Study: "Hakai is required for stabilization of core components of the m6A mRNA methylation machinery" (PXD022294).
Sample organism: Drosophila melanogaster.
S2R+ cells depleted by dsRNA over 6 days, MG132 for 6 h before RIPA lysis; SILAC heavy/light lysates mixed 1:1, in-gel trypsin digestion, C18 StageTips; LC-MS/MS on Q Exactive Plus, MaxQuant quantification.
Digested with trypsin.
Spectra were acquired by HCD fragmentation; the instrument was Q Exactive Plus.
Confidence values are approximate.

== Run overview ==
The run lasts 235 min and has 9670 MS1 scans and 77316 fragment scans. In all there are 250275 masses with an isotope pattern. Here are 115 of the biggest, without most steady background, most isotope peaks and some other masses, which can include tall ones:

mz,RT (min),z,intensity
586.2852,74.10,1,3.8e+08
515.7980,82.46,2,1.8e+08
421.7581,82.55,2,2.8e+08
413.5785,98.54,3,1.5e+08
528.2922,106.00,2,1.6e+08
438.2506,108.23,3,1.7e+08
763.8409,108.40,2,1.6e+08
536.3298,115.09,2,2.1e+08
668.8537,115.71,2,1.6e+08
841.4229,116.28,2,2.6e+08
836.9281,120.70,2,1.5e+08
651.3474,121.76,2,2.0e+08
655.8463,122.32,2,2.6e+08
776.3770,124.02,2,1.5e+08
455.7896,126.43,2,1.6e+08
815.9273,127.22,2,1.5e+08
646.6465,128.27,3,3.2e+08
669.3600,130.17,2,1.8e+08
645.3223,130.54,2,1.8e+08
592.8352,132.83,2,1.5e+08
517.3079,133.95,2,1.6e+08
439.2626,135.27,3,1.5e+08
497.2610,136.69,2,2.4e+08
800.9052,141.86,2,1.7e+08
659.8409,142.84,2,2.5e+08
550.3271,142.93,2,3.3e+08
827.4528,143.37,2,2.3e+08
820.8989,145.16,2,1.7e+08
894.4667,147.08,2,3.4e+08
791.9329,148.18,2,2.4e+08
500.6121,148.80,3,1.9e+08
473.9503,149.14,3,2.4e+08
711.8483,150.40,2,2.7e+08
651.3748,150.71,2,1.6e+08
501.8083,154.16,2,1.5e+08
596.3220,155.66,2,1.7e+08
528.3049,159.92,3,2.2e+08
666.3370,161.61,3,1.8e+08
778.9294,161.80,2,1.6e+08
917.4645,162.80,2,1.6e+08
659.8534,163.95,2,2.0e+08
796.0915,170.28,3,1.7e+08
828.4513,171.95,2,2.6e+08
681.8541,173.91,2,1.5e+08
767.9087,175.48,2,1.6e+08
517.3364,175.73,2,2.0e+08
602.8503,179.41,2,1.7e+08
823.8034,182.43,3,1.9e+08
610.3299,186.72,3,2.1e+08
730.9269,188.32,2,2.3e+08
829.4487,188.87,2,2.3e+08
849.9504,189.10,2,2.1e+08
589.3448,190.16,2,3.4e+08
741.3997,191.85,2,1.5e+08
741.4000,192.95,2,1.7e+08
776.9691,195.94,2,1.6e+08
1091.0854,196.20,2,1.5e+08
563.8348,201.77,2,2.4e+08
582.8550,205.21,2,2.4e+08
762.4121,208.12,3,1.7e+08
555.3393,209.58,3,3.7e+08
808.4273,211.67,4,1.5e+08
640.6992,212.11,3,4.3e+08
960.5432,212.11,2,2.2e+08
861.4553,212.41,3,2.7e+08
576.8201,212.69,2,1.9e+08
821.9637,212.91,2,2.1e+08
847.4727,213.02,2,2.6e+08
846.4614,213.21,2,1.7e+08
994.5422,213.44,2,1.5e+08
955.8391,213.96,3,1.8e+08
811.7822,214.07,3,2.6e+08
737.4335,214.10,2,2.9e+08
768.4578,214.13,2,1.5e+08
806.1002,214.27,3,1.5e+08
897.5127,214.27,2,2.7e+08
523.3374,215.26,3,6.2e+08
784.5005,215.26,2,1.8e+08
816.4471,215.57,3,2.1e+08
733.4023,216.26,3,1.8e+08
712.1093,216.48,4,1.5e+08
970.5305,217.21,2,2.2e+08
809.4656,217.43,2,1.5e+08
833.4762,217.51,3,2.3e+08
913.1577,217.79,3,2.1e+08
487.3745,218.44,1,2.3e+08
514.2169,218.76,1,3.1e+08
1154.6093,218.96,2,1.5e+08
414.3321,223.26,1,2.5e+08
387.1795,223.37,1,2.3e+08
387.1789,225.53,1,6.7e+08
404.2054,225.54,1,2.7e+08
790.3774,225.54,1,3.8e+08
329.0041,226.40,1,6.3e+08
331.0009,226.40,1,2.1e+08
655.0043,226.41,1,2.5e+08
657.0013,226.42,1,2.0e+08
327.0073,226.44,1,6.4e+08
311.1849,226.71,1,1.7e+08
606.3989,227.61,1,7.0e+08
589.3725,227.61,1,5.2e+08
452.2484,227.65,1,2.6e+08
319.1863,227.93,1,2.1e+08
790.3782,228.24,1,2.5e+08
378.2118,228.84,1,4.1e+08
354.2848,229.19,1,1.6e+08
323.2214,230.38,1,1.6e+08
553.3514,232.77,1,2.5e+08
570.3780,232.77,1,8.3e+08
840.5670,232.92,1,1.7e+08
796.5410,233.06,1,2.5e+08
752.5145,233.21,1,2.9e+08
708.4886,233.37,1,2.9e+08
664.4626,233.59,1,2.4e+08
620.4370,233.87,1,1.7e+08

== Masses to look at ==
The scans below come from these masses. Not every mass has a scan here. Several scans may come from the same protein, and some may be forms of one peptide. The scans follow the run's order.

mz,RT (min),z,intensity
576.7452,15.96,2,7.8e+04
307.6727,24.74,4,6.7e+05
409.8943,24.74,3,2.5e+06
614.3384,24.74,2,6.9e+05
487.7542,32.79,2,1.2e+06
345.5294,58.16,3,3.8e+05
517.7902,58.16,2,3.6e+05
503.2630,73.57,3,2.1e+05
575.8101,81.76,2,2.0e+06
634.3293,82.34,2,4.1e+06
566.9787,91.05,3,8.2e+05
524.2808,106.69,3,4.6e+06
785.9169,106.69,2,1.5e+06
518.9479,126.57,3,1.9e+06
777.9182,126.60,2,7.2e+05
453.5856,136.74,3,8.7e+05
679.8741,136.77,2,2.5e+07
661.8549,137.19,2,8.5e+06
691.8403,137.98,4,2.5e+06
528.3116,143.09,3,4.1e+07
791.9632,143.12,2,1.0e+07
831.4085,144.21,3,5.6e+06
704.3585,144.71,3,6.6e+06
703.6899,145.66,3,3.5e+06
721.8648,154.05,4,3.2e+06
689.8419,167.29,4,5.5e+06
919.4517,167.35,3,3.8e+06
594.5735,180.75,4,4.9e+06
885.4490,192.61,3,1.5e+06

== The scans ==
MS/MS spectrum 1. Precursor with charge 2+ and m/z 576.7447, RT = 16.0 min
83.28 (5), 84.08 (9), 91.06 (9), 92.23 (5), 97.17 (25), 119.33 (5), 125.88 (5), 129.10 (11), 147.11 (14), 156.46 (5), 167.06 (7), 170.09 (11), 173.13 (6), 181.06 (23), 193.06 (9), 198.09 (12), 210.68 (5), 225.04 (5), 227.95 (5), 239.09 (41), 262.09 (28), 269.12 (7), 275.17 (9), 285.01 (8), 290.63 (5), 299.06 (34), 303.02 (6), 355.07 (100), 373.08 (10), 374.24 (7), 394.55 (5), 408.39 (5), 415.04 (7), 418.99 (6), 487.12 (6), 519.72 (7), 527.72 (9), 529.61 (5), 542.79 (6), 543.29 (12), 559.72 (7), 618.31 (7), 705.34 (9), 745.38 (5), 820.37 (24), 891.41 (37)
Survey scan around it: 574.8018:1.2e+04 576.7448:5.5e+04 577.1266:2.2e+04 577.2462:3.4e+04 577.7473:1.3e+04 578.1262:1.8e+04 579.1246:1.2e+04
Proposed sequence: NM(ox)ADSDEVQK
Probability: 0.99
From: Nuclear pore membrane glycoprotein 210 (Gp210, A1Z6H7)
Matched peaks: 84.08 -> imm K-NH3, 129.10 -> y1-H2O, 147.11 -> y1, 198.09 -> b2-CH4SO, 262.09 -> b2, 269.12 -> b3-CH4SO, 275.17 -> y2, 374.24 -> y3, 519.72 -> y9++, 618.31 -> y5, 705.34 -> y6, 820.37 -> y7, 891.41 -> y8

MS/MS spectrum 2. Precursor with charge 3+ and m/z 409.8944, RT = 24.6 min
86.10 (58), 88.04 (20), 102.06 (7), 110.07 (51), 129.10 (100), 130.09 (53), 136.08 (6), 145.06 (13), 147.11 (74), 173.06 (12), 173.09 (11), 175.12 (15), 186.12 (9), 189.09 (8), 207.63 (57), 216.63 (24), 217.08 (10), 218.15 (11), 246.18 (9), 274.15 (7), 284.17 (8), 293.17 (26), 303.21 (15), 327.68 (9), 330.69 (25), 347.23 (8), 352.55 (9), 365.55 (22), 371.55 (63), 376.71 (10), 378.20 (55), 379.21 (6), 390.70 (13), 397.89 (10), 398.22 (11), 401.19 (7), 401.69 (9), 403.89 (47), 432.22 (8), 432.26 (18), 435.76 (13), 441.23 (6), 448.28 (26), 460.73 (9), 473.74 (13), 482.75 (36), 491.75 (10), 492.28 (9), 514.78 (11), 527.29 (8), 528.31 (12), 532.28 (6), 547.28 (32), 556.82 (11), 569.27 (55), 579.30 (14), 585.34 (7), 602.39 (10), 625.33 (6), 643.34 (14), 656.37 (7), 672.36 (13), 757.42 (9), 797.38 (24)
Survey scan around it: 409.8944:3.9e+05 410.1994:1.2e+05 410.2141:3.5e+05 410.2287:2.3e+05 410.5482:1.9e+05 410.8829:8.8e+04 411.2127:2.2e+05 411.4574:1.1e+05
Proposed sequence: DGGKLTAHTTVK
Probability: 0.99
From: Nuclear pore membrane glycoprotein 210 (Gp210, A1Z6H7)
Matched peaks: 86.10 -> imm L/I, 88.04 -> a1, 110.07 -> imm H, 129.10 -> y1-H2O, 130.09 -> y1-NH3, 145.06 -> a2, 147.11 -> y1, 173.06 -> b2, 173.09 -> int. TA, 186.12 -> int. GK, 246.18 -> y2, 284.17 -> y5-H2O++, 293.17 -> y5++, 347.23 -> y3, 352.55 -> y10+++, 371.55 -> y11+++, 379.21 -> y7++, 390.70 -> b8++, 403.89 -> precursor-H2O+++, 432.22 -> b9-H2O++, 435.76 -> y8++, 441.23 -> b9++, 448.28 -> y4, 482.75 -> b10-H2O++, 491.75 -> b10++, 528.31 -> y10++, 532.28 -> b11-H2O++, 556.82 -> y11++, 585.34 -> y5, 625.33 -> b7-H2O, 643.34 -> b7, 656.37 -> y6, 757.42 -> y7
Probably mixed in: AERPDIDEKR (3+), giving 175.12 -> y1, 303.21 -> y2, 432.26 -> y3, 547.28 -> y4, 569.27 -> b5, 797.38 -> b7

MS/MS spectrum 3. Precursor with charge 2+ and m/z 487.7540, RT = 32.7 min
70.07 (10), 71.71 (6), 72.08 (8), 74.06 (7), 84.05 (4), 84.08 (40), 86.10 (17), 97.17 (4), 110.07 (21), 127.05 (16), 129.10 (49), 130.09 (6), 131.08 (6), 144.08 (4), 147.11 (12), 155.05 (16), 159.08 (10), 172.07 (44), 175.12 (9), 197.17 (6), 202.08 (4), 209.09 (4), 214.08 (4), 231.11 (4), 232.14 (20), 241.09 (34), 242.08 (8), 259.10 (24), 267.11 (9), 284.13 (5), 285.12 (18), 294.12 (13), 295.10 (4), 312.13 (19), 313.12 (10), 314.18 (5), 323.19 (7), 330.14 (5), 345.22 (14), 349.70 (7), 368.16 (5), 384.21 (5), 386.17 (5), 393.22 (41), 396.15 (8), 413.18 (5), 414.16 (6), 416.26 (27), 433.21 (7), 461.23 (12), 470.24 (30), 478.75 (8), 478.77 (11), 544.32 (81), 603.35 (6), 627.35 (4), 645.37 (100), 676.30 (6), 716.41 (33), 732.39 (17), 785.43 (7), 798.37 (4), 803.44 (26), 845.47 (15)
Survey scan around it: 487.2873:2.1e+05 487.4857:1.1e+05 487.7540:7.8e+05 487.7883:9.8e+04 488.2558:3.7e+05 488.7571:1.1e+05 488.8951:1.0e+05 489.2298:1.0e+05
Proposed sequence: GNSATGAALGR
Probability: 0.99
From: Nuclear pore membrane glycoprotein 210 (Gp210, A1Z6H7)
Matched peaks: 74.06 -> imm T, 86.10 -> imm L/I, 131.08 -> int. SA-CO, 144.08 -> a2, 155.05 -> b2-NH3, 159.08 -> int. SA, 172.07 -> b2, 175.12 -> y1, 202.08 -> int. NS, 231.11 -> a3, 232.14 -> y2, 241.09 -> b3-H2O, 242.08 -> b3-NH3, 259.10 -> b3, 312.13 -> b4-H2O, 313.12 -> b4-NH3, 314.18 -> y7-H2O++, 323.19 -> y7++, 330.14 -> b4, 345.22 -> y3, 349.70 -> y8-H2O++, 393.22 -> y9-H2O++, 413.18 -> b5-H2O, 414.16 -> b5-NH3, 416.26 -> y4, 478.75 -> precursor-H2O++, 544.32 -> y6, 627.35 -> y7-H2O, 645.37 -> y7, 716.41 -> y8, 785.43 -> y9-H2O, 803.44 -> y9

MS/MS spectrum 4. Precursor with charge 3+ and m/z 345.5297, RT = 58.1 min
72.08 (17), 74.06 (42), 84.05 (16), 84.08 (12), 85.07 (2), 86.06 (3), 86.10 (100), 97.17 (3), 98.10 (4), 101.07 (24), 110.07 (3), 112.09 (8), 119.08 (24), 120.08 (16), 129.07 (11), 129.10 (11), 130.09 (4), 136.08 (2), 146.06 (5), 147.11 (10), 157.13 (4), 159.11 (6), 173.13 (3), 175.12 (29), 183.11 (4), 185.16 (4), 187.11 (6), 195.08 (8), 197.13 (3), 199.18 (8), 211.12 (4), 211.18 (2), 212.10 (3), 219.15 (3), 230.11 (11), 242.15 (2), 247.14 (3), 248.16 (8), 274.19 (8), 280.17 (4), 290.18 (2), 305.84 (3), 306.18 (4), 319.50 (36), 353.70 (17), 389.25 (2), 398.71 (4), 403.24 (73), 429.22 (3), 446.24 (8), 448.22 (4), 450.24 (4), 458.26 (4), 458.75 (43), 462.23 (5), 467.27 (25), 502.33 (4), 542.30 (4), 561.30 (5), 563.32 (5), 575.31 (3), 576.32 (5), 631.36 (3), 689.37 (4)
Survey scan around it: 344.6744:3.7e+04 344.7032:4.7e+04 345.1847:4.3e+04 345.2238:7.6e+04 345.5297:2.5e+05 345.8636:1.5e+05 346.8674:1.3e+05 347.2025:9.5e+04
Proposed sequence: TQVFLRDR
Probability: 0.90
From: Nuclear pore membrane glycoprotein 210 (Gp210, A1Z6H7)
Matched peaks: 72.08 -> imm V, 74.06 -> a1, 84.05 -> imm Q-NH3, 86.10 -> imm L/I, 101.07 -> imm Q, 112.09 -> imm R-NH3, 120.08 -> imm F, 175.12 -> y1, 212.10 -> b2-H2O, 219.15 -> int. VF-CO, 230.11 -> b2, 247.14 -> int. VF, 280.17 -> y4++, 353.70 -> y5++, 403.24 -> y6++, 429.22 -> y3-NH3, 458.26 -> y7-H2O++, 458.75 -> y7-NH3++, 467.27 -> y7++, 542.30 -> y4-NH3, 689.37 -> y5-NH3

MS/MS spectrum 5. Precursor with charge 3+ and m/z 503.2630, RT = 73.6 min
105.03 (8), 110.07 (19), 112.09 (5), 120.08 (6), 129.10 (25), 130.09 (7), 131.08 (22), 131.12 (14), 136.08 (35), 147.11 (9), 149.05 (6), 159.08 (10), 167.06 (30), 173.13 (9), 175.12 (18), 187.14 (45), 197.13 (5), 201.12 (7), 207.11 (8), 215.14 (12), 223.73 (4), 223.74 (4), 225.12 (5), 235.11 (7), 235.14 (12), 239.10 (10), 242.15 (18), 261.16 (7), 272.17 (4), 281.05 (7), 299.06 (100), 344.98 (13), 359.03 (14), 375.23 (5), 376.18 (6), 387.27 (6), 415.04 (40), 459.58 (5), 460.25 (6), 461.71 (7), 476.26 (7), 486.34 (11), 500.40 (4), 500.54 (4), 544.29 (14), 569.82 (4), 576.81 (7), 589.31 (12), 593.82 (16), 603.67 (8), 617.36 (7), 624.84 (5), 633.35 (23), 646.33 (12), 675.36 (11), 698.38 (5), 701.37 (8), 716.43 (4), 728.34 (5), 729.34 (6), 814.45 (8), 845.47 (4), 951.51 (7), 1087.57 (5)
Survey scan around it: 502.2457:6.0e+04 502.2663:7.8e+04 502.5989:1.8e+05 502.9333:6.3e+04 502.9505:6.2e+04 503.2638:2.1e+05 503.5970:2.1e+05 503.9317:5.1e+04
Proposed sequence: SAYVNQEVLKDGGK
Probability: 0.99
From: Nuclear pore membrane glycoprotein 210 (Gp210, A1Z6H7)
Matched peaks: 129.10 -> y1-H2O, 130.09 -> y1-NH3, 131.08 -> y3++, 136.08 -> imm Y, 147.11 -> y1, 159.08 -> b2, 261.16 -> y3, 376.18 -> y4, 544.29 -> y10++, 593.82 -> y11++, 617.36 -> y6, 675.36 -> y12++, 716.43 -> y7, 845.47 -> y8, 1087.57 -> y10

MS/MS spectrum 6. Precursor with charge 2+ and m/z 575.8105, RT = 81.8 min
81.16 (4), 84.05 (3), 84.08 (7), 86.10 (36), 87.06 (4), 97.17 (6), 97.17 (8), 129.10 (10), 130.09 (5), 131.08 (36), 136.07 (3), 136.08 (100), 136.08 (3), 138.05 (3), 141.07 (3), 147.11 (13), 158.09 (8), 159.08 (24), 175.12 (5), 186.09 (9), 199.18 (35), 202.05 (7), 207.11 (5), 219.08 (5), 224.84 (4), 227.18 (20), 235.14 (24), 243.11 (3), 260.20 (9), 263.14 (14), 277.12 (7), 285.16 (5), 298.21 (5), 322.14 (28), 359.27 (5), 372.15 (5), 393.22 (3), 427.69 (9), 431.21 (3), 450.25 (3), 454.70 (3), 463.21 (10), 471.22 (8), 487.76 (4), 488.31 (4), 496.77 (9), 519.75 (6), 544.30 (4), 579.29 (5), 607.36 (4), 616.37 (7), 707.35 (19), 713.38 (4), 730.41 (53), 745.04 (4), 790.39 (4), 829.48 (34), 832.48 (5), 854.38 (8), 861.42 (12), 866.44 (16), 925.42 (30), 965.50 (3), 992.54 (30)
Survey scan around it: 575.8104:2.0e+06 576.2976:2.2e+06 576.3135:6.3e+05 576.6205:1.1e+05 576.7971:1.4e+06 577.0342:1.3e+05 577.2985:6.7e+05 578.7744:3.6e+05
Compared with scan 5, the neutral mass is about 357.16 Da lighter. Shared peaks include scan 5's b2 and y1. Shifted by that mass, divided by the ion's charge: scan 5's y6 to 260.20 (y2 here), y7 to 359.27 (y3 here), y8 to 488.31 (y4 here), y10 to 730.41 (y6 here), y12++ to 496.77 (y8++ here).
Proposed sequence: SAYVNQEVLK
Probability: 0.99
From: Nuclear pore membrane glycoprotein 210 (Gp210, A1Z6H7)
Matched peaks: 84.05 -> imm E-H2O, 84.08 -> imm K-NH3, 86.10 -> imm L/I, 87.06 -> imm N, 129.10 -> y1-H2O, 130.09 -> y1-NH3, 131.08 -> a2, 136.08 -> imm Y, 141.07 -> b2-H2O, 147.11 -> y1, 159.08 -> b2, 235.14 -> int. YV-CO, 243.11 -> int. NQ, 260.20 -> y2, 263.14 -> int. YV, 322.14 -> b3, 359.27 -> y3, 372.15 -> int. NQE, 471.22 -> int. VNQE, 488.31 -> y4, 496.77 -> y8++, 616.37 -> y5, 713.38 -> y6-NH3, 730.41 -> y6, 829.48 -> y7, 992.54 -> y8
Probably mixed in: LLAM(ox)QEQFR (2+), giving 175.12 -> y1, 227.18 -> b2, 298.21 -> b3, 450.25 -> y3, 579.29 -> y4, 707.35 -> y5, 854.38 -> y6, 925.42 -> y7

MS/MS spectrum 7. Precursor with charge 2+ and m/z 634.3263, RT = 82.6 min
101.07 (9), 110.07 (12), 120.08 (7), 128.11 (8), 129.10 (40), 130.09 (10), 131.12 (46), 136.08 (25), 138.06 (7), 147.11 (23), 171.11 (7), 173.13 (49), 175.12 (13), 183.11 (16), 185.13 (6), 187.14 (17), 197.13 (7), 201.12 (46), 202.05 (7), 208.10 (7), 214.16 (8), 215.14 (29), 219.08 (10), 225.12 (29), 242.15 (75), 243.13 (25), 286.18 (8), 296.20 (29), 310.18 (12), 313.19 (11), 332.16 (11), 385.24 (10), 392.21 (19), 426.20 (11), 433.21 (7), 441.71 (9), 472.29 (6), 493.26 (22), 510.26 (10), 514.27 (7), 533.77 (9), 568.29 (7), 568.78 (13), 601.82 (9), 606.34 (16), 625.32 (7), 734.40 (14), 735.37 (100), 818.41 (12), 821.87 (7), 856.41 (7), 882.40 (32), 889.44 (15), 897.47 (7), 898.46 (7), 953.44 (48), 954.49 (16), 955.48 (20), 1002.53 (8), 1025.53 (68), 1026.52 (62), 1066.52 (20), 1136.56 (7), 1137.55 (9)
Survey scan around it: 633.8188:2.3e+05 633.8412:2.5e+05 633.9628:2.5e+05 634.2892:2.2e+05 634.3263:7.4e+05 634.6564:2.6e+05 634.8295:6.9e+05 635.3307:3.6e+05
Proposed sequence: VTIAM(ox)PQAEYK as its M+1 isotope
Probability: 0.99
From: Nuclear pore membrane glycoprotein 210 (Gp210, A1Z6H7)
Matched peaks: 101.07 -> imm Q, 129.10 -> y1-H2O, 130.09 -> y1-NH3, 136.08 -> imm Y, 147.11 -> y1, 173.13 -> a2, 183.11 -> b2-H2O, 201.12 -> b2, 286.18 -> int. TIA, 296.20 -> b3-H2O, 310.18 -> y2, 332.16 -> int. IAM(ox), 385.24 -> b4, 426.20 -> int. PQAE, 433.21 -> int. TIAM(ox), 441.71 -> y7++, 510.26 -> y4, 514.27 -> b5-H2O, 533.77 -> y9++, 601.82 -> precursor-CH4SO++, 735.37 -> y6, 818.41 -> y7-CH4SO, 882.40 -> y7, 889.44 -> y8-CH4SO, 953.44 -> y8, 1002.53 -> y9-CH4SO, 1066.52 -> y9

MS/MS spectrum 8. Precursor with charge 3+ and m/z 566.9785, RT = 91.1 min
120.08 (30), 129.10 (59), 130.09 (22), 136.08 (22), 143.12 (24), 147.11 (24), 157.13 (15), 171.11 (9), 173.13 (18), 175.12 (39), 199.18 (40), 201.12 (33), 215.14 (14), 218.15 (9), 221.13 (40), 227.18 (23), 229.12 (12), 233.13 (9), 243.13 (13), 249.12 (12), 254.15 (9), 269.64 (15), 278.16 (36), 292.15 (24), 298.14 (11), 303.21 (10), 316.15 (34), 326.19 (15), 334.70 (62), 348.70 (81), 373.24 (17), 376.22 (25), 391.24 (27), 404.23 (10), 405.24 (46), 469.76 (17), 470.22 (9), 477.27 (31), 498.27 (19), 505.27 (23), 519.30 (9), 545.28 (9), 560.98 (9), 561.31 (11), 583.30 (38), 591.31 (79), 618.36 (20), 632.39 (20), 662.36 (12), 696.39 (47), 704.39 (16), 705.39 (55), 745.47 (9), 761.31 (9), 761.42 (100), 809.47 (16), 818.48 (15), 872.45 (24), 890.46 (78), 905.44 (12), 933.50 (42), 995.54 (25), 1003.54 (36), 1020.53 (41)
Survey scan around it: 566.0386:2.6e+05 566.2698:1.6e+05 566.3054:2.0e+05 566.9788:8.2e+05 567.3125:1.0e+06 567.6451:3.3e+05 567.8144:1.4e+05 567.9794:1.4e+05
Proposed sequence: KGHM(ox)ILLEGINTGTAK
Probability: 0.99
From: Nuclear pore membrane glycoprotein 210 (Gp210, A1Z6H7)
Matched peaks: 129.10 -> y1-H2O, 130.09 -> y1-NH3, 143.12 -> int. GI-CO, 147.11 -> y1, 171.11 -> int. GI, 199.18 -> int. IL-CO, 201.12 -> y2-NH3, 215.14 -> int. LE-CO, 218.15 -> y2, 227.18 -> int. IL, 243.13 -> int. LE, 292.15 -> b5++, 348.70 -> b6++, 376.22 -> y4, 405.24 -> b7++, 469.76 -> b8++, 470.22 -> b4, 477.27 -> y5, 498.27 -> b9++, 505.27 -> y14+++, 519.30 -> b5-CH4SO, 560.98 -> precursor-H2O+++, 561.31 -> precursor-H2O+++ iso1, 583.30 -> b5, 591.31 -> y6, 632.39 -> b6-CH4SO, 662.36 -> b12++, 696.39 -> b6, 704.39 -> y7, 745.47 -> b7-CH4SO, 761.42 -> y8, 809.47 -> b7, 872.45 -> y9-H2O, 890.46 -> y9, 995.54 -> b9, 1003.54 -> y10

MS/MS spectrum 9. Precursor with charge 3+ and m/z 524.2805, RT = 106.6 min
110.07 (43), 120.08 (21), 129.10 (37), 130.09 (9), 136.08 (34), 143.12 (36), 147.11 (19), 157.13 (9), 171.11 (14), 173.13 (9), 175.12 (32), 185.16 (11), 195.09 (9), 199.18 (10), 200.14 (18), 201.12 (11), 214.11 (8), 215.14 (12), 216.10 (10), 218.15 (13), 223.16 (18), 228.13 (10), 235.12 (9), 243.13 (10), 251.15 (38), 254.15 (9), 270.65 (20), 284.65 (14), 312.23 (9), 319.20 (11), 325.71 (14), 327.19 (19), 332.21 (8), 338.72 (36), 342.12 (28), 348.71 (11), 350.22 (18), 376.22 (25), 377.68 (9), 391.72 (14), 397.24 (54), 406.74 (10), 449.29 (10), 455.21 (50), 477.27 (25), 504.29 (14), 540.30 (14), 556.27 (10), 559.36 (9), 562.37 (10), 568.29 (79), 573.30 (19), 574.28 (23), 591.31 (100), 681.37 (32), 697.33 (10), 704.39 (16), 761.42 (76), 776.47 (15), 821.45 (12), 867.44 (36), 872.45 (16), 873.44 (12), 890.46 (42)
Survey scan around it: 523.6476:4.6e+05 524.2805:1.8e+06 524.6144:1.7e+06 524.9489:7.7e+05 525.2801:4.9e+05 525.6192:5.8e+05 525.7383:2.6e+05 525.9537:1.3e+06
Against scan 8, the neutral mass is about 128.09 Da lighter. Recurring here: scan 8's y1, y2, y4, y5, y6, y7, y8 and y9. Shifted by that mass, divided by the ion's charge: scan 8's b4 to 342.12 (b3 here), b5 to 455.21 (b4 here), b6 to 568.29 (b5 here), b6++ to 284.65 (b5++ here), b7 to 681.37 (b6 here).
Proposed sequence: GHM(ox)ILLEGINTGTAK
Probability: 0.99
From: Nuclear pore membrane glycoprotein 210 (Gp210, A1Z6H7)
Matched peaks: 110.07 -> imm H, 129.10 -> y1-H2O, 130.09 -> y1-NH3, 143.12 -> int. GI-CO, 147.11 -> y1, 171.11 -> int. GI, 195.09 -> b2, 200.14 -> y2-H2O, 201.12 -> y2-NH3, 215.14 -> int. LE-CO, 216.10 -> int. NT, 218.15 -> y2, 228.13 -> int. IN, 243.13 -> int. LE, 284.65 -> b5++, 319.20 -> y3, 342.12 -> b3, 376.22 -> y4, 455.21 -> b4, 477.27 -> y5, 504.29 -> b5-CH4SO, 540.30 -> a5, 568.29 -> b5, 573.30 -> y6-H2O, 574.28 -> y6-NH3, 591.31 -> y6, 681.37 -> b6, 704.39 -> y7, 761.42 -> y8, 867.44 -> b8, 872.45 -> y9-H2O, 873.44 -> y9-NH3, 890.46 -> y9

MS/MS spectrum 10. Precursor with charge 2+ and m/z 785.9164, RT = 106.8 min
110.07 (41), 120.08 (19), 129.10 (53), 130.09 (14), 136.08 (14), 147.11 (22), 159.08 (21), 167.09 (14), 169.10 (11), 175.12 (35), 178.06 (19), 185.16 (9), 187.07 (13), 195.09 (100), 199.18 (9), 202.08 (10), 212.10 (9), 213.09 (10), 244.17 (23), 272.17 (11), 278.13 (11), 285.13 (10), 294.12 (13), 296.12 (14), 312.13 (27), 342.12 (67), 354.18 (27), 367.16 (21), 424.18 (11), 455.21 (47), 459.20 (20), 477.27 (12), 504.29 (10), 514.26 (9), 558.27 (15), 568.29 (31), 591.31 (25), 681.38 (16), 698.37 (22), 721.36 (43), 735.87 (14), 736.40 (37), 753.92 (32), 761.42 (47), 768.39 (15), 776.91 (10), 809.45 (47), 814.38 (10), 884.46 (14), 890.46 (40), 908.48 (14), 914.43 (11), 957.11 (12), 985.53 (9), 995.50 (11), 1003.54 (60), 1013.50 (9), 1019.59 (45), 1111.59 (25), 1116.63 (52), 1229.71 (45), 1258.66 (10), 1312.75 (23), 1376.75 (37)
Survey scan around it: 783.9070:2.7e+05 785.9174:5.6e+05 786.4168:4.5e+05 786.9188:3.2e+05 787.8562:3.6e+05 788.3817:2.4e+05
Same neutral mass as scan 9, at another charge and at about the same time. Shared peaks include that scan's b4, b5, b6, y1, y5, y6, y8 and y9.
Proposed sequence: GHM(ox)ILLEGINTGTAK
Probability: 0.99
From: Nuclear pore membrane glycoprotein 210 (Gp210, A1Z6H7)
Matched peaks: 110.07 -> imm H, 129.10 -> y1-H2O, 130.09 -> y1-NH3, 147.11 -> y1, 159.08 -> int. TG, 167.09 -> a2, 187.07 -> int. EG, 195.09 -> b2, 278.13 -> b3-CH4SO, 342.12 -> b3, 455.21 -> b4, 477.27 -> y5, 504.29 -> b5-CH4SO, 568.29 -> b5, 591.31 -> y6, 681.38 -> b6, 753.92 -> precursor-CH4SO++, 761.42 -> y8, 776.91 -> precursor-H2O++, 890.46 -> y9, 985.53 -> y10-H2O, 1003.54 -> y10, 1116.63 -> y11, 1229.71 -> y12, 1312.75 -> y13-CH4SO, 1376.75 -> y13

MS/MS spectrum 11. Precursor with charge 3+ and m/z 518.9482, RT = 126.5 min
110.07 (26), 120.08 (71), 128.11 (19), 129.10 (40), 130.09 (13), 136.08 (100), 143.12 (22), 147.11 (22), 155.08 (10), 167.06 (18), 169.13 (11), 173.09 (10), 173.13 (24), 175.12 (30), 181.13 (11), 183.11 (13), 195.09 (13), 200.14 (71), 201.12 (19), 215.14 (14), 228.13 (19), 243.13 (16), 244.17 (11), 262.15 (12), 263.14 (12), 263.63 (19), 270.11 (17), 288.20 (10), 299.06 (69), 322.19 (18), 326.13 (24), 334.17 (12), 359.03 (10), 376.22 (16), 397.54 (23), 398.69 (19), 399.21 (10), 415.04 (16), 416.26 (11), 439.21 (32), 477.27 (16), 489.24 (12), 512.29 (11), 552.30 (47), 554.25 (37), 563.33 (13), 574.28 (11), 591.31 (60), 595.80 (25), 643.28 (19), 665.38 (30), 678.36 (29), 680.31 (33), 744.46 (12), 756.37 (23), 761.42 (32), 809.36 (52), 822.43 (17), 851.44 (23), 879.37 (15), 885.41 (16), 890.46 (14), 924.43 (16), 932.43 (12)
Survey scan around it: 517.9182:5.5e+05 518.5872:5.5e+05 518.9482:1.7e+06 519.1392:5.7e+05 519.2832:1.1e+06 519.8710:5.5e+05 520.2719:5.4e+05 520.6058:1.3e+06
Compared with scan 10, the neutral mass is about 16.00 Da lighter. The peaks in common include that scan's b2, y1, y5, y6, y8 and y9. Moved by the same mass: scan 10's b3 to 326.13, b4 to 439.21, b5 to 552.30, b6 to 665.38.
Proposed sequence: GHMILLEGINTGTAK
Probability: 0.99
From: Nuclear pore membrane glycoprotein 210 (Gp210, A1Z6H7)
Matched peaks: 110.07 -> imm H, 129.10 -> y1-H2O, 130.09 -> y1-NH3, 147.11 -> y1, 195.09 -> b2, 200.14 -> y2-H2O, 201.12 -> y2-NH3, 326.13 -> b3, 376.22 -> y4, 439.21 -> b4, 477.27 -> y5, 552.30 -> b5, 574.28 -> y6-NH3, 591.31 -> y6, 665.38 -> b6, 761.42 -> y8, 851.44 -> b8, 890.46 -> y9

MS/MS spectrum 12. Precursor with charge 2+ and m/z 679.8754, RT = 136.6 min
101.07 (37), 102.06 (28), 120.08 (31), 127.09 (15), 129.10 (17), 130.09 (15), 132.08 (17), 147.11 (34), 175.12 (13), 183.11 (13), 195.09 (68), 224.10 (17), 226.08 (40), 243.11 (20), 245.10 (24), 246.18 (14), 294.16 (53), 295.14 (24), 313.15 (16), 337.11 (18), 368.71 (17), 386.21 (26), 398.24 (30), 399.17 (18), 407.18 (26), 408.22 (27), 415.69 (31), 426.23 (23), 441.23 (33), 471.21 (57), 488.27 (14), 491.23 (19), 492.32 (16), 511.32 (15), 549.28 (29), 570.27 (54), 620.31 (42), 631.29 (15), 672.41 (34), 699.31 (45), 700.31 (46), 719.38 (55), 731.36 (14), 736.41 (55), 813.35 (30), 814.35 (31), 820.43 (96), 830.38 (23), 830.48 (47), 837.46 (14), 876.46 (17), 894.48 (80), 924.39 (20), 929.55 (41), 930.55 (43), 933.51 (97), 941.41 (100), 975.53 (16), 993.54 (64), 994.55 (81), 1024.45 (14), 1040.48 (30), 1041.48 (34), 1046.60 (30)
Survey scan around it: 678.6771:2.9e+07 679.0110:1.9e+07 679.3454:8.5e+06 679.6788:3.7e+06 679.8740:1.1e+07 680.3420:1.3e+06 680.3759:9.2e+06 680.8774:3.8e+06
Proposed sequence: GPSALLTVAYPNR
Probability: 0.99
From: Nuclear pore membrane glycoprotein 210 (Gp210, A1Z6H7)
Matched peaks: 127.09 -> a2, 175.12 -> y1, 224.10 -> b3-H2O, 295.14 -> b4-H2O, 313.15 -> b4, 386.21 -> y3, 398.24 -> a5, 408.22 -> b5-H2O, 426.23 -> b5, 549.28 -> y4, 620.31 -> y5, 719.38 -> y6, 820.43 -> y7, 933.51 -> y8, 1046.60 -> y9
Probably mixed in: GHVFEENQVVGTPM(ox)FVVK (3+), giving 147.11 -> y1, 195.09 -> b2, 246.18 -> y2, 294.16 -> b3, 441.23 -> b4, 492.32 -> y4, 570.27 -> b5, 699.31 -> b6, 736.41 -> y6, 813.35 -> b7, 837.46 -> y7, 894.48 -> y8, 941.41 -> b8, 993.54 -> y9, 1040.48 -> b9

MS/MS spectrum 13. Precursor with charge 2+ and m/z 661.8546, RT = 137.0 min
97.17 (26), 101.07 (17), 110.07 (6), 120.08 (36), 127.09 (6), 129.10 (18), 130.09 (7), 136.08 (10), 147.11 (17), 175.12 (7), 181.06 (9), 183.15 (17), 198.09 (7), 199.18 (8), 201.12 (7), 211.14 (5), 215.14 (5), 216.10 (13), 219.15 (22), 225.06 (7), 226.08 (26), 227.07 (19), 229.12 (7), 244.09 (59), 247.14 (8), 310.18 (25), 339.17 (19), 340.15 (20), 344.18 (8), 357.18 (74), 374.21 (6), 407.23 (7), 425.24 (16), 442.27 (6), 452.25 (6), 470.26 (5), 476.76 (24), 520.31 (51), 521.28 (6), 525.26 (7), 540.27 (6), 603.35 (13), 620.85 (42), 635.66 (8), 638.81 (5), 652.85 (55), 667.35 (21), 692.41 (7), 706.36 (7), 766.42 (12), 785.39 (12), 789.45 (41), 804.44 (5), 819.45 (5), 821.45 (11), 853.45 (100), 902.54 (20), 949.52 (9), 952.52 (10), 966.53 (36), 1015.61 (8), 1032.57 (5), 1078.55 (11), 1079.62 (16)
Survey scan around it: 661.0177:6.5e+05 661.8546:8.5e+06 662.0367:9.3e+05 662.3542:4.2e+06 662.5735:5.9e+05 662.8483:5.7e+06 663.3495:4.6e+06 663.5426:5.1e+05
Proposed sequence: QDLISVM(ox)PIYK
Probability: 0.99
From: Nuclear pore membrane glycoprotein 210 (Gp210, A1Z6H7)
Matched peaks: 101.07 -> a1, 129.10 -> y1-H2O, 130.09 -> y1-NH3, 136.08 -> imm Y, 147.11 -> y1, 183.15 -> int. PI-CO, 201.12 -> int. IS, 211.14 -> int. PI, 216.10 -> a2, 226.08 -> b2-H2O, 227.07 -> b2-NH3, 229.12 -> int. DL, 244.09 -> b2, 310.18 -> y2, 339.17 -> b3-H2O, 340.15 -> b3-NH3, 357.18 -> b3, 374.21 -> int. PIY, 442.27 -> a4, 452.25 -> b4-H2O, 470.26 -> b4, 520.31 -> y4, 540.27 -> b5-NH3, 603.35 -> y5-CH4SO, 652.85 -> precursor-H2O++, 667.35 -> y5, 766.42 -> y6, 785.39 -> b7-H2O, 789.45 -> y7-CH4SO, 853.45 -> y7, 902.54 -> y8-CH4SO, 966.53 -> y8, 1015.61 -> y9-CH4SO, 1079.62 -> y9

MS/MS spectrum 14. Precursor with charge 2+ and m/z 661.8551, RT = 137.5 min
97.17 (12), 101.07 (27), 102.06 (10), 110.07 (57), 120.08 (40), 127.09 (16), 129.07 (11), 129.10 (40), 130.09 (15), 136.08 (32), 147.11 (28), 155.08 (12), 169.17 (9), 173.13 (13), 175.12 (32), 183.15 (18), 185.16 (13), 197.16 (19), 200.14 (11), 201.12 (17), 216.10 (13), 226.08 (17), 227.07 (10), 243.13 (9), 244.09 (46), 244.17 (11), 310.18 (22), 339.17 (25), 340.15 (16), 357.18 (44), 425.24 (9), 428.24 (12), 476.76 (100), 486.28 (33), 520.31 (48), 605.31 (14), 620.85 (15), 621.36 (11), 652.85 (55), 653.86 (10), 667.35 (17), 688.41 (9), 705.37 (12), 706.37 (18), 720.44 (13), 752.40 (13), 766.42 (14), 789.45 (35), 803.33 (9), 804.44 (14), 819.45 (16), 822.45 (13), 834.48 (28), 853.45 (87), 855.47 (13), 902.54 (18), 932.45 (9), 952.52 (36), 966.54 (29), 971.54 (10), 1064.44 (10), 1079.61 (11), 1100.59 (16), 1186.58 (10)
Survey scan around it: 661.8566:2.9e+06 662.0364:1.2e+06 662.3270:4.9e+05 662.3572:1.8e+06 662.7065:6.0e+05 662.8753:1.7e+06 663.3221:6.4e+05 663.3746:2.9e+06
Same precursor as scan 13 and at about the same time. The peaks in common include that scan's y1, y2, y4, y5, y6, y7, y8 and y9.
Proposed sequence: QDLISVM(ox)PIYK
Probability: 0.99
From: Nuclear pore membrane glycoprotein 210 (Gp210, A1Z6H7)
Matched peaks: 101.07 -> a1, 129.10 -> y1-H2O, 130.09 -> y1-NH3, 136.08 -> imm Y, 147.11 -> y1, 216.10 -> a2, 226.08 -> b2-H2O, 227.07 -> b2-NH3, 244.09 -> b2, 310.18 -> y2, 339.17 -> b3-H2O, 340.15 -> b3-NH3, 357.18 -> b3, 520.31 -> y4, 652.85 -> precursor-H2O++, 667.35 -> y5, 766.42 -> y6, 789.45 -> y7-CH4SO, 853.45 -> y7, 902.54 -> y8-CH4SO, 966.54 -> y8, 1079.61 -> y9

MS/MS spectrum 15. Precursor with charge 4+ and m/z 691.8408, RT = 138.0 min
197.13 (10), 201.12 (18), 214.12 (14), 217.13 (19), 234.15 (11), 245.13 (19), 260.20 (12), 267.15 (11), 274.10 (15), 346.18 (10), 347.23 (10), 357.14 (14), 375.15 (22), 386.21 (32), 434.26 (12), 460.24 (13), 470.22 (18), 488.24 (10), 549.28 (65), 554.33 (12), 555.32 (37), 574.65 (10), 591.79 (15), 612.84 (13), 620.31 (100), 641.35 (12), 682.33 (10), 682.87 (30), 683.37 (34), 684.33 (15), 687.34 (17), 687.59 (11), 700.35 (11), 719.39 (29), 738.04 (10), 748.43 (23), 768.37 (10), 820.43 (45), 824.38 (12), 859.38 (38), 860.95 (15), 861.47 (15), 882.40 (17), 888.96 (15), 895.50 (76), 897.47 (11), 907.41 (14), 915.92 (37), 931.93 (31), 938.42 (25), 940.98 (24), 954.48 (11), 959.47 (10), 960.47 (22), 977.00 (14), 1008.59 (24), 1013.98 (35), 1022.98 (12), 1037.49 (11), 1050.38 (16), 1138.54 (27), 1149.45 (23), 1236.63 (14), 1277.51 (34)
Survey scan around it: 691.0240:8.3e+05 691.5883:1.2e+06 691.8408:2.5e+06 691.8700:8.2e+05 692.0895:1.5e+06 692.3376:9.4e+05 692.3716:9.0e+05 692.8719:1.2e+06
Proposed sequence: DRNM(ox)ADSDEVQKGPSALLTVAYPNR as its M+1 isotope
Probability: 0.90
From: Nuclear pore membrane glycoprotein 210 (Gp210, A1Z6H7)
Matched peaks: 274.10 -> int. ADS, 386.21 -> y3, 549.28 -> y4, 620.31 -> y5, 687.34 -> precursor-NH3++++, 687.59 -> precursor-NH3++++ iso1, 719.39 -> y6, 820.43 -> y7, 859.38 -> b16++, 907.41 -> b17-NH3++, 915.92 -> b17++, 1013.98 -> b19-H2O++, 1022.98 -> b19++, 1050.38 -> b9, 1149.45 -> b10, 1277.51 -> b11

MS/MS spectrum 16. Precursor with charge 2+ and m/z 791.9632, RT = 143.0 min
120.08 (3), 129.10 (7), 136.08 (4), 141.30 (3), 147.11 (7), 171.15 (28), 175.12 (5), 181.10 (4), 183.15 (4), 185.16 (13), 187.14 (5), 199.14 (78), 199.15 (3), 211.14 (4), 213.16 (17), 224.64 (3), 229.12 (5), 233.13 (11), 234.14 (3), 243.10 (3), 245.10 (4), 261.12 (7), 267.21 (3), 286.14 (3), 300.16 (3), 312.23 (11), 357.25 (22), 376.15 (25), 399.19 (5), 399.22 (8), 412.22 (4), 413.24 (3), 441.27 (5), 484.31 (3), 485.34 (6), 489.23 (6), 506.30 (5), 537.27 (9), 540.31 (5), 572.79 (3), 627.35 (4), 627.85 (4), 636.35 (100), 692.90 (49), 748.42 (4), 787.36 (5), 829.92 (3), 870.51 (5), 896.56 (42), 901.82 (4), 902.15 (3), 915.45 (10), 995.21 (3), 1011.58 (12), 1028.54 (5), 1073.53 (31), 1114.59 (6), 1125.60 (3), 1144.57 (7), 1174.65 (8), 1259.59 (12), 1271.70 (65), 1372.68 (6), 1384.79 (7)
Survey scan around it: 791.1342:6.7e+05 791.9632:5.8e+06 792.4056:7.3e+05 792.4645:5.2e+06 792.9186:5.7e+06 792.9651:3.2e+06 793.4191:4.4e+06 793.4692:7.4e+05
Proposed sequence: VVLPYDPNSLKPLK
Probability: 0.99
From: Nuclear pore membrane glycoprotein 210 (Gp210, A1Z6H7)
Matched peaks: 129.10 -> y1-H2O, 136.08 -> imm Y, 147.11 -> y1, 171.15 -> a2, 183.15 -> int. LP-CO, 185.16 -> int. VL-CO, 199.14 -> b2, 211.14 -> int. LP, 213.16 -> int. VL, 233.13 -> int. PY-CO, 261.12 -> int. PY, 312.23 -> b3, 357.25 -> y3, 376.15 -> int. PYD, 412.22 -> int. PNSL, 485.34 -> y4, 489.23 -> int. LPYD, 506.30 -> y9++, 540.31 -> int. PNSLK, 627.35 -> y11-H2O++, 627.85 -> y11-H2O++ iso1, 636.35 -> y11++, 692.90 -> y12++, 896.56 -> y8, 1011.58 -> y9, 1174.65 -> y10, 1271.70 -> y11, 1384.79 -> y12

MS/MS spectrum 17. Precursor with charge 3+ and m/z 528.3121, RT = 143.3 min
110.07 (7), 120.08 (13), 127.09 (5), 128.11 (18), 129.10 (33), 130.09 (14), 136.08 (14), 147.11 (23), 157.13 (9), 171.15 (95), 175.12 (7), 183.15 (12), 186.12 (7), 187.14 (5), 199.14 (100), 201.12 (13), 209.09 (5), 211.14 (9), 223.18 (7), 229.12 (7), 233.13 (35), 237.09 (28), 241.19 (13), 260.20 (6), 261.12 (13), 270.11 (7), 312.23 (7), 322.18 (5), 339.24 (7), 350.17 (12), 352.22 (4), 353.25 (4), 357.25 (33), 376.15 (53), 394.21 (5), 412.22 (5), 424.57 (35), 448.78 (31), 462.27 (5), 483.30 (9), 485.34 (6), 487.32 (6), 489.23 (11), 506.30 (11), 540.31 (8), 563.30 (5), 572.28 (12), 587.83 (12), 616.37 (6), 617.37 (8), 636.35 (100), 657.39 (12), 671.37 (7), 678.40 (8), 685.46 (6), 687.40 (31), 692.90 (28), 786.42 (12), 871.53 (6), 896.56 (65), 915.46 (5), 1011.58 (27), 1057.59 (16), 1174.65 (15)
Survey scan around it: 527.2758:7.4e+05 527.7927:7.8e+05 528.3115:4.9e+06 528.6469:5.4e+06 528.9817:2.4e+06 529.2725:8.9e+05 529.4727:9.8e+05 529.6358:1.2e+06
The same neutral mass as scan 16, in a different charge state and at about the same time. The peaks in common include that scan's y3, y4, y8, y9, y9++, y10, y11++ and y12++.
Proposed sequence: VVLPYDPNSLKPLK
Probability: 0.99
From: Nuclear pore membrane glycoprotein 210 (Gp210, A1Z6H7)
Matched peaks: 129.10 -> y1-H2O, 130.09 -> y1-NH3, 136.08 -> imm Y, 147.11 -> y1, 171.15 -> a2, 183.15 -> int. LP-CO, 199.14 -> b2, 201.12 -> int. SL, 211.14 -> int. LP, 233.13 -> int. PY-CO, 260.20 -> y2, 261.12 -> int. PY, 312.23 -> b3, 339.24 -> y3-H2O, 357.25 -> y3, 376.15 -> int. PYD, 412.22 -> int. PNSL, 424.57 -> y11+++, 448.78 -> y8++, 462.27 -> y12+++, 485.34 -> y4, 489.23 -> int. LPYD, 506.30 -> y9++, 540.31 -> int. PNSLK, 587.83 -> y10++, 636.35 -> y11++, 685.46 -> y6, 692.90 -> y12++, 896.56 -> y8, 1011.58 -> y9, 1174.65 -> y10

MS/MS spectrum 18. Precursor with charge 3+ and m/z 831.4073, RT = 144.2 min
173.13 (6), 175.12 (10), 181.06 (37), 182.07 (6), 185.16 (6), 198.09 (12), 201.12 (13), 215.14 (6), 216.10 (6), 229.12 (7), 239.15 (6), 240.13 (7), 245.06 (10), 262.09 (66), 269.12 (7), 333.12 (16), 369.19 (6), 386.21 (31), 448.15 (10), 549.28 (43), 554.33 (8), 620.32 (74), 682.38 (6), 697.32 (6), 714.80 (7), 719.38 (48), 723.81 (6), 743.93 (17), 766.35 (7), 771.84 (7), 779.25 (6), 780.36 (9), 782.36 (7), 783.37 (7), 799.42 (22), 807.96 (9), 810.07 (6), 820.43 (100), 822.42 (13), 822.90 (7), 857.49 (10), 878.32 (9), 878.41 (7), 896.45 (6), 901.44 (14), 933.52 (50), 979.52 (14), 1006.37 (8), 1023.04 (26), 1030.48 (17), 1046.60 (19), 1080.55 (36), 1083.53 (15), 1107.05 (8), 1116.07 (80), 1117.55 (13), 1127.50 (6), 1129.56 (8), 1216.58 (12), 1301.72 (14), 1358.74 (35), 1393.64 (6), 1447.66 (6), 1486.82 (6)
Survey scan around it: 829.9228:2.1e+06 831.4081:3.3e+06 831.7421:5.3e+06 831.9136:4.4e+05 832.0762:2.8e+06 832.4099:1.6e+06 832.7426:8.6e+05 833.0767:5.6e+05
Relative to scan 12, this peptide measures about 1133.46 Da heavier. The peaks in common include scan 12's y1, y3, y4, y5, y6, y7, y8 and y9.
Proposed sequence: NM(ox)ADSDEVQKGPSALLTVAYPNR
Probability: 0.99
From: Nuclear pore membrane glycoprotein 210 (Gp210, A1Z6H7)
Matched peaks: 173.13 -> int. TV-CO, 175.12 -> y1, 198.09 -> b2-CH4SO, 201.12 -> int. TV, 215.14 -> int. LT, 229.12 -> int. EV, 245.06 -> b2-NH3, 262.09 -> b2, 269.12 -> b3-CH4SO, 333.12 -> b3, 369.19 -> y3-NH3, 386.21 -> y3, 448.15 -> b4, 549.28 -> y4, 620.32 -> y5, 714.80 -> b14-H2O++, 719.38 -> y6, 723.81 -> b14++, 743.93 -> y14++, 771.84 -> b15-NH3++, 779.25 -> b7, 780.36 -> b15++, 807.96 -> y15++, 810.07 -> precursor-CH4SO+++, 820.43 -> y7, 857.49 -> y16++, 878.32 -> b8, 878.41 -> b17-H2O++, 933.52 -> y8, 979.52 -> y18++, 1006.37 -> b9, 1023.04 -> y19++, 1046.60 -> y9, 1080.55 -> y20++, 1116.07 -> y21++, 1127.50 -> b11-CH4SO, 1301.72 -> y12, 1358.74 -> y13

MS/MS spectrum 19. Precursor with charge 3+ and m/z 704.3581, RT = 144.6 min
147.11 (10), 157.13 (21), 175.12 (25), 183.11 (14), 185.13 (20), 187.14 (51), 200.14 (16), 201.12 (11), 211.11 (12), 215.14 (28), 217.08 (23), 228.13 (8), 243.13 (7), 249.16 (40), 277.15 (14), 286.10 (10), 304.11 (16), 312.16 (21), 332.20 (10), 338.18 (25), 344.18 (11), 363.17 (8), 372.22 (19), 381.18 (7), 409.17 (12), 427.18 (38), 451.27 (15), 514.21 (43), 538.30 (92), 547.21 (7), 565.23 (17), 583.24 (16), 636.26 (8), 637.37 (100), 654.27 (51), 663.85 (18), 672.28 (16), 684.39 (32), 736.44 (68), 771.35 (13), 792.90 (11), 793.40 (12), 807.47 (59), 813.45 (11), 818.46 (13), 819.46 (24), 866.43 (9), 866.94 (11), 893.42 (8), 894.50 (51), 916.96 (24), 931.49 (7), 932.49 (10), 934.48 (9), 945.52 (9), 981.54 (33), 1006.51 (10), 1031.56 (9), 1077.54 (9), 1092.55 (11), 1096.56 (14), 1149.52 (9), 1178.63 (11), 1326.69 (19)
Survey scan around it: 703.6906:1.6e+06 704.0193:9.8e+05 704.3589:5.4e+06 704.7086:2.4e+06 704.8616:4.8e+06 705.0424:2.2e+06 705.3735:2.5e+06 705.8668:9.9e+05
Proposed sequence: YLTFTDSPYHTVPPTIEK as its M+2 isotope
Probability: 0.65
Alternatives: anything else (prob. 0.35)
From: Nuclear pore membrane glycoprotein 210 (Gp210, A1Z6H7), if the peptide is right
Matched peaks: 147.11 -> y1, 249.16 -> a2, 277.15 -> b2, 684.39 -> y6, 792.90 -> y14++, 793.40 -> y14++ iso1, 866.43 -> y15++, 866.94 -> y15++ iso1, 916.96 -> y16++

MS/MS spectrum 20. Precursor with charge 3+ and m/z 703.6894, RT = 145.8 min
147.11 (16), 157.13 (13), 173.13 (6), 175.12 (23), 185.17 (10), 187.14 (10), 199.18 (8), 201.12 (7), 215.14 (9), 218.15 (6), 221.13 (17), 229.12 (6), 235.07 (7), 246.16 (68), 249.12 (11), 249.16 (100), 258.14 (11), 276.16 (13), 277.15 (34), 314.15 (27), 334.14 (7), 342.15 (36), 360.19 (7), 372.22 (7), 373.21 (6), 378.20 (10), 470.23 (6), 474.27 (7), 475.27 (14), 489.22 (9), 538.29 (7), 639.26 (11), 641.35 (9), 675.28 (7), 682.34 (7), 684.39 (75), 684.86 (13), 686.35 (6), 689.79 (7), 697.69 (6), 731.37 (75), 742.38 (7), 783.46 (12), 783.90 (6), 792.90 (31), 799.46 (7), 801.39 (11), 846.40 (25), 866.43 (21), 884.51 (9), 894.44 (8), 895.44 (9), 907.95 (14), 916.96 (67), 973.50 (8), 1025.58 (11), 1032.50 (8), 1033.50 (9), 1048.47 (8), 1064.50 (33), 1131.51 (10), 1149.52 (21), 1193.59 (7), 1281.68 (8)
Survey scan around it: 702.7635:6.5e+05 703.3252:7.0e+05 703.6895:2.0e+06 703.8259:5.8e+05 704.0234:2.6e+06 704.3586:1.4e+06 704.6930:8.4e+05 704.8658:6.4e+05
Proposed sequence: YLTFTDSPYHTVPPTIEK
Probability: 0.99
From: Nuclear pore membrane glycoprotein 210 (Gp210, A1Z6H7)
Matched peaks: 147.11 -> y1, 173.13 -> int. TV-CO, 187.14 -> int. LT-CO, 201.12 -> int. TV, 215.14 -> int. LT, 221.13 -> int. TF-CO, 249.12 -> int. TF, 249.16 -> a2, 258.14 -> y2-H2O, 276.16 -> y2, 277.15 -> b2, 360.19 -> b3-H2O, 378.20 -> b3, 538.29 -> int. PPTIE, 641.35 -> y11++, 684.39 -> y6, 684.86 -> y12++, 697.69 -> precursor-H2O+++, 742.38 -> y13++, 783.46 -> y7, 783.90 -> y14-H2O++, 792.90 -> y14++, 801.39 -> b14-H2O++, 866.43 -> y15++, 884.51 -> y8, 907.95 -> y16-H2O++, 916.96 -> y16++, 973.50 -> y17++, 1281.68 -> y11

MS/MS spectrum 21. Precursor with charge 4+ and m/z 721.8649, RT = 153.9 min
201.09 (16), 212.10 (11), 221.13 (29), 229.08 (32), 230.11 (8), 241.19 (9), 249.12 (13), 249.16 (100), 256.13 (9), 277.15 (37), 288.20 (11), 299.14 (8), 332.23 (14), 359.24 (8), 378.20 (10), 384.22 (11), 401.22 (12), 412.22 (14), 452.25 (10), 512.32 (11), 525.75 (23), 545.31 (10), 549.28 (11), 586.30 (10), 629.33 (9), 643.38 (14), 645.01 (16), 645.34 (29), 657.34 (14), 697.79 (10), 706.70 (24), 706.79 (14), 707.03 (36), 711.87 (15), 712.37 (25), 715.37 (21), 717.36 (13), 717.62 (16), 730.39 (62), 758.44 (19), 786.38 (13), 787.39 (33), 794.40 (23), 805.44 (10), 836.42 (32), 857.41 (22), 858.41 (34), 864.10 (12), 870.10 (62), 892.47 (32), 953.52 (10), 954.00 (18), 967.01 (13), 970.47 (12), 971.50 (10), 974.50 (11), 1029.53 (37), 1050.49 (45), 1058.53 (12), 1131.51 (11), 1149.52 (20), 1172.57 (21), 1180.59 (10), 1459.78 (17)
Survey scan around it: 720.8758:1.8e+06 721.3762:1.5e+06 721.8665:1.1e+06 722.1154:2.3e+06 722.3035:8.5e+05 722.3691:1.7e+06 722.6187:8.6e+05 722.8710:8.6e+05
Compared with scan 20, the neutral mass is about 775.38 Da heavier. Recurring here: that scan's b2 and b3. Shifted by that mass, divided by the ion's charge: scan 20's y6 to 1459.78 (y13 here), y14++ to 1180.59 (y21++ here).
Proposed sequence: YLTFTDSPYHTVPPTIEKFEADGKK
Probability: 0.90
From: Nuclear pore membrane glycoprotein 210 (Gp210, A1Z6H7)
Matched peaks: 249.16 -> a2, 277.15 -> b2, 332.23 -> y3, 378.20 -> b3, 715.37 -> y19+++, 717.36 -> precursor-H2O++++, 717.62 -> precursor-NH3++++, 730.39 -> y13++, 787.39 -> y21+++, 794.40 -> y7, 836.42 -> y22+++, 870.10 -> y23+++, 1180.59 -> y21++, 1459.78 -> y13

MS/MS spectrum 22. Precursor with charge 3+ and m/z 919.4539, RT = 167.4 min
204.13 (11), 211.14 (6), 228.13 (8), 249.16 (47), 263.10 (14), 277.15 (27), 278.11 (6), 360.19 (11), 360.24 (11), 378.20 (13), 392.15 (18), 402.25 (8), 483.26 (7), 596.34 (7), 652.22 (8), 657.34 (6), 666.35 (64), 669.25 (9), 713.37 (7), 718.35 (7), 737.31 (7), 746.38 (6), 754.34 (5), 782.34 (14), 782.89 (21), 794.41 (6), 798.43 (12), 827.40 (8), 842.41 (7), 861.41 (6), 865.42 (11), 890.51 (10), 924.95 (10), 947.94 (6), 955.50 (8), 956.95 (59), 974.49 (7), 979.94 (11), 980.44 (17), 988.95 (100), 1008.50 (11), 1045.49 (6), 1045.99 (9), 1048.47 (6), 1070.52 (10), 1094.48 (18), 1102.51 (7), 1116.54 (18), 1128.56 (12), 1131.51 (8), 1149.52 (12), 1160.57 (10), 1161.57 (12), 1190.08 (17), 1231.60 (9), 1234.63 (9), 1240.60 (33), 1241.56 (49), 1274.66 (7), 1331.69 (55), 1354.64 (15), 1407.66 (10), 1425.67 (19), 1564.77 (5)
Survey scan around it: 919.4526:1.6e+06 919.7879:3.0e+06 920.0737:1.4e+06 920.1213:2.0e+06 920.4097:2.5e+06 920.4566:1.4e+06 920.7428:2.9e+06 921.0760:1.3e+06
Compared with scan 21, this peptide measures about 128.09 Da lighter. Recurring here: that scan's b2 and b3. Moved by the same mass, divided by the ion's charge: that scan's y3 to 204.13 (y2 here), y13 to 1331.69 (y12 here), y13++ to 666.35 (y12++ here), y21++ to 1116.54 (y20++ here), y23+++ to 827.40 (y22+++ here).
Proposed sequence: YLTFTDSPYHTVPPTIEKFEADGK
Probability: 0.90
From: Nuclear pore membrane glycoprotein 210 (Gp210, A1Z6H7)
Matched peaks: 204.13 -> y2, 249.16 -> a2, 277.15 -> b2, 360.19 -> b3-H2O, 378.20 -> b3, 657.34 -> y12-H2O++, 666.35 -> y12++, 794.41 -> y7, 827.40 -> y22+++, 1008.50 -> y18++, 1116.54 -> y20++, 1190.08 -> y21++, 1231.60 -> y22-H2O++, 1234.63 -> y11, 1240.60 -> y22++, 1331.69 -> y12, 1407.66 -> b12-H2O, 1425.67 -> b12

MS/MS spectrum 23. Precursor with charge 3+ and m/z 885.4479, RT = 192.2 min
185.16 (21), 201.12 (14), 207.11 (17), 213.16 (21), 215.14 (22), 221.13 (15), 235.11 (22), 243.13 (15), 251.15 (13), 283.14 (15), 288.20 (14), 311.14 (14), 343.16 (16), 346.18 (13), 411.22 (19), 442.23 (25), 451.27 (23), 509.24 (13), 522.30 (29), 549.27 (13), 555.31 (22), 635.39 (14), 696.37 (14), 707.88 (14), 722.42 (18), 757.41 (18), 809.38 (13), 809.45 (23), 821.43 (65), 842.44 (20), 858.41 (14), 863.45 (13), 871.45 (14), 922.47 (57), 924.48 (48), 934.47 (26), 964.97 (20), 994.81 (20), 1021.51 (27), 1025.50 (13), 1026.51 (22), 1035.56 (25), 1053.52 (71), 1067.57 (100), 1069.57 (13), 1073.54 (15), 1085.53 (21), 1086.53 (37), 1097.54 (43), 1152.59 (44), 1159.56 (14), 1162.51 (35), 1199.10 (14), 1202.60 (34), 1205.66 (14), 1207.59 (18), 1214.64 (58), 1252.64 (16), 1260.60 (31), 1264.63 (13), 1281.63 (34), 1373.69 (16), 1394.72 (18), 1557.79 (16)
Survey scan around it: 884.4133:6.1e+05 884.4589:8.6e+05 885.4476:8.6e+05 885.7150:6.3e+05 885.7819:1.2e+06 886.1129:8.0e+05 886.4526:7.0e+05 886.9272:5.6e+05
Proposed sequence: LHVIDNNQYYLEVEDSSIAYLR
Probability: 0.90
From: Nuclear pore membrane glycoprotein 210 (Gp210, A1Z6H7)
Matched peaks: 251.15 -> b2, 288.20 -> y2, 343.16 -> int. IDN, 442.23 -> int. VIDN, 451.27 -> y3, 522.30 -> y4, 549.27 -> b9++, 635.39 -> y5, 722.42 -> y6, 809.45 -> y7, 924.48 -> y8, 934.47 -> b8, 1053.52 -> y9, 1097.54 -> b9, 1152.59 -> y10, 1202.60 -> y20++, 1260.60 -> b10, 1281.63 -> y11, 1373.69 -> b11, 1394.72 -> y12, 1557.79 -> y13

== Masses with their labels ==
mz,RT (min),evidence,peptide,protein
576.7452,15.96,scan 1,NM(ox)ADSDEVQK,Gp210
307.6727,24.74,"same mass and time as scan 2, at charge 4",DGGKLTAHTTVK,Gp210
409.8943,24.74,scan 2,DGGKLTAHTTVK,Gp210
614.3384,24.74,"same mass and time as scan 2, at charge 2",DGGKLTAHTTVK,Gp210
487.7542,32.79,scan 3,GNSATGAALGR,Gp210
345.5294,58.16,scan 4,TQVFLRDR,Gp210
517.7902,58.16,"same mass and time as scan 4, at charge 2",TQVFLRDR,Gp210
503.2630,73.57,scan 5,SAYVNQEVLKDGGK,Gp210
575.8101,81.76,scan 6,SAYVNQEVLK,Gp210
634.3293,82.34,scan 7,VTIAM(ox)PQAEYK as its M+1 isotope,Gp210
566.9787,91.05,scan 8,KGHM(ox)ILLEGINTGTAK,Gp210
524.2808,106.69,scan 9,GHM(ox)ILLEGINTGTAK,Gp210
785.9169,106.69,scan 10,GHM(ox)ILLEGINTGTAK,Gp210
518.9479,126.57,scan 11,GHMILLEGINTGTAK,Gp210
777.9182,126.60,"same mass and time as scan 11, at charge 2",GHMILLEGINTGTAK,Gp210
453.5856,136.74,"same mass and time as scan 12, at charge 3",GPSALLTVAYPNR,Gp210
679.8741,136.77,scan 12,GPSALLTVAYPNR,Gp210
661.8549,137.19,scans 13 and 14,QDLISVM(ox)PIYK,Gp210
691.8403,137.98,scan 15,DRNM(ox)ADSDEVQKGPSALLTVAYPNR as its M+1 isotope,Gp210
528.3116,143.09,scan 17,VVLPYDPNSLKPLK,Gp210
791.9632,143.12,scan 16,VVLPYDPNSLKPLK,Gp210
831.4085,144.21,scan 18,NM(ox)ADSDEVQKGPSALLTVAYPNR,Gp210
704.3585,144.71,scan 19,YLTFTDSPYHTVPPTIEK as its M+2 isotope (uncertain),"Gp210, if the peptide is right"
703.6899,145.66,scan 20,YLTFTDSPYHTVPPTIEK,Gp210
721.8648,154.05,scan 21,YLTFTDSPYHTVPPTIEKFEADGKK,Gp210
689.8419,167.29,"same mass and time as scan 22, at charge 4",YLTFTDSPYHTVPPTIEKFEADGK,Gp210
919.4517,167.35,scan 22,YLTFTDSPYHTVPPTIEKFEADGK,Gp210
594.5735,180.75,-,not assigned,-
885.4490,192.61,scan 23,LHVIDNNQYYLEVEDSSIAYLR,Gp210

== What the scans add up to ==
- Scans 1, 2, 3, 4, 5, 6, 7, 8, 9, 10, 11, 12, 13, 14, 15, 16, 17, 18, 20, 21, 22 and 23: 18 peptides of Nuclear pore membrane glycoprotein 210 (Gp210, A1Z6H7). These scans cover residues 57-67, 170-220, 262-325, 425-438 and 477-498 of its 1876 residues. Scan 19 may belong here too.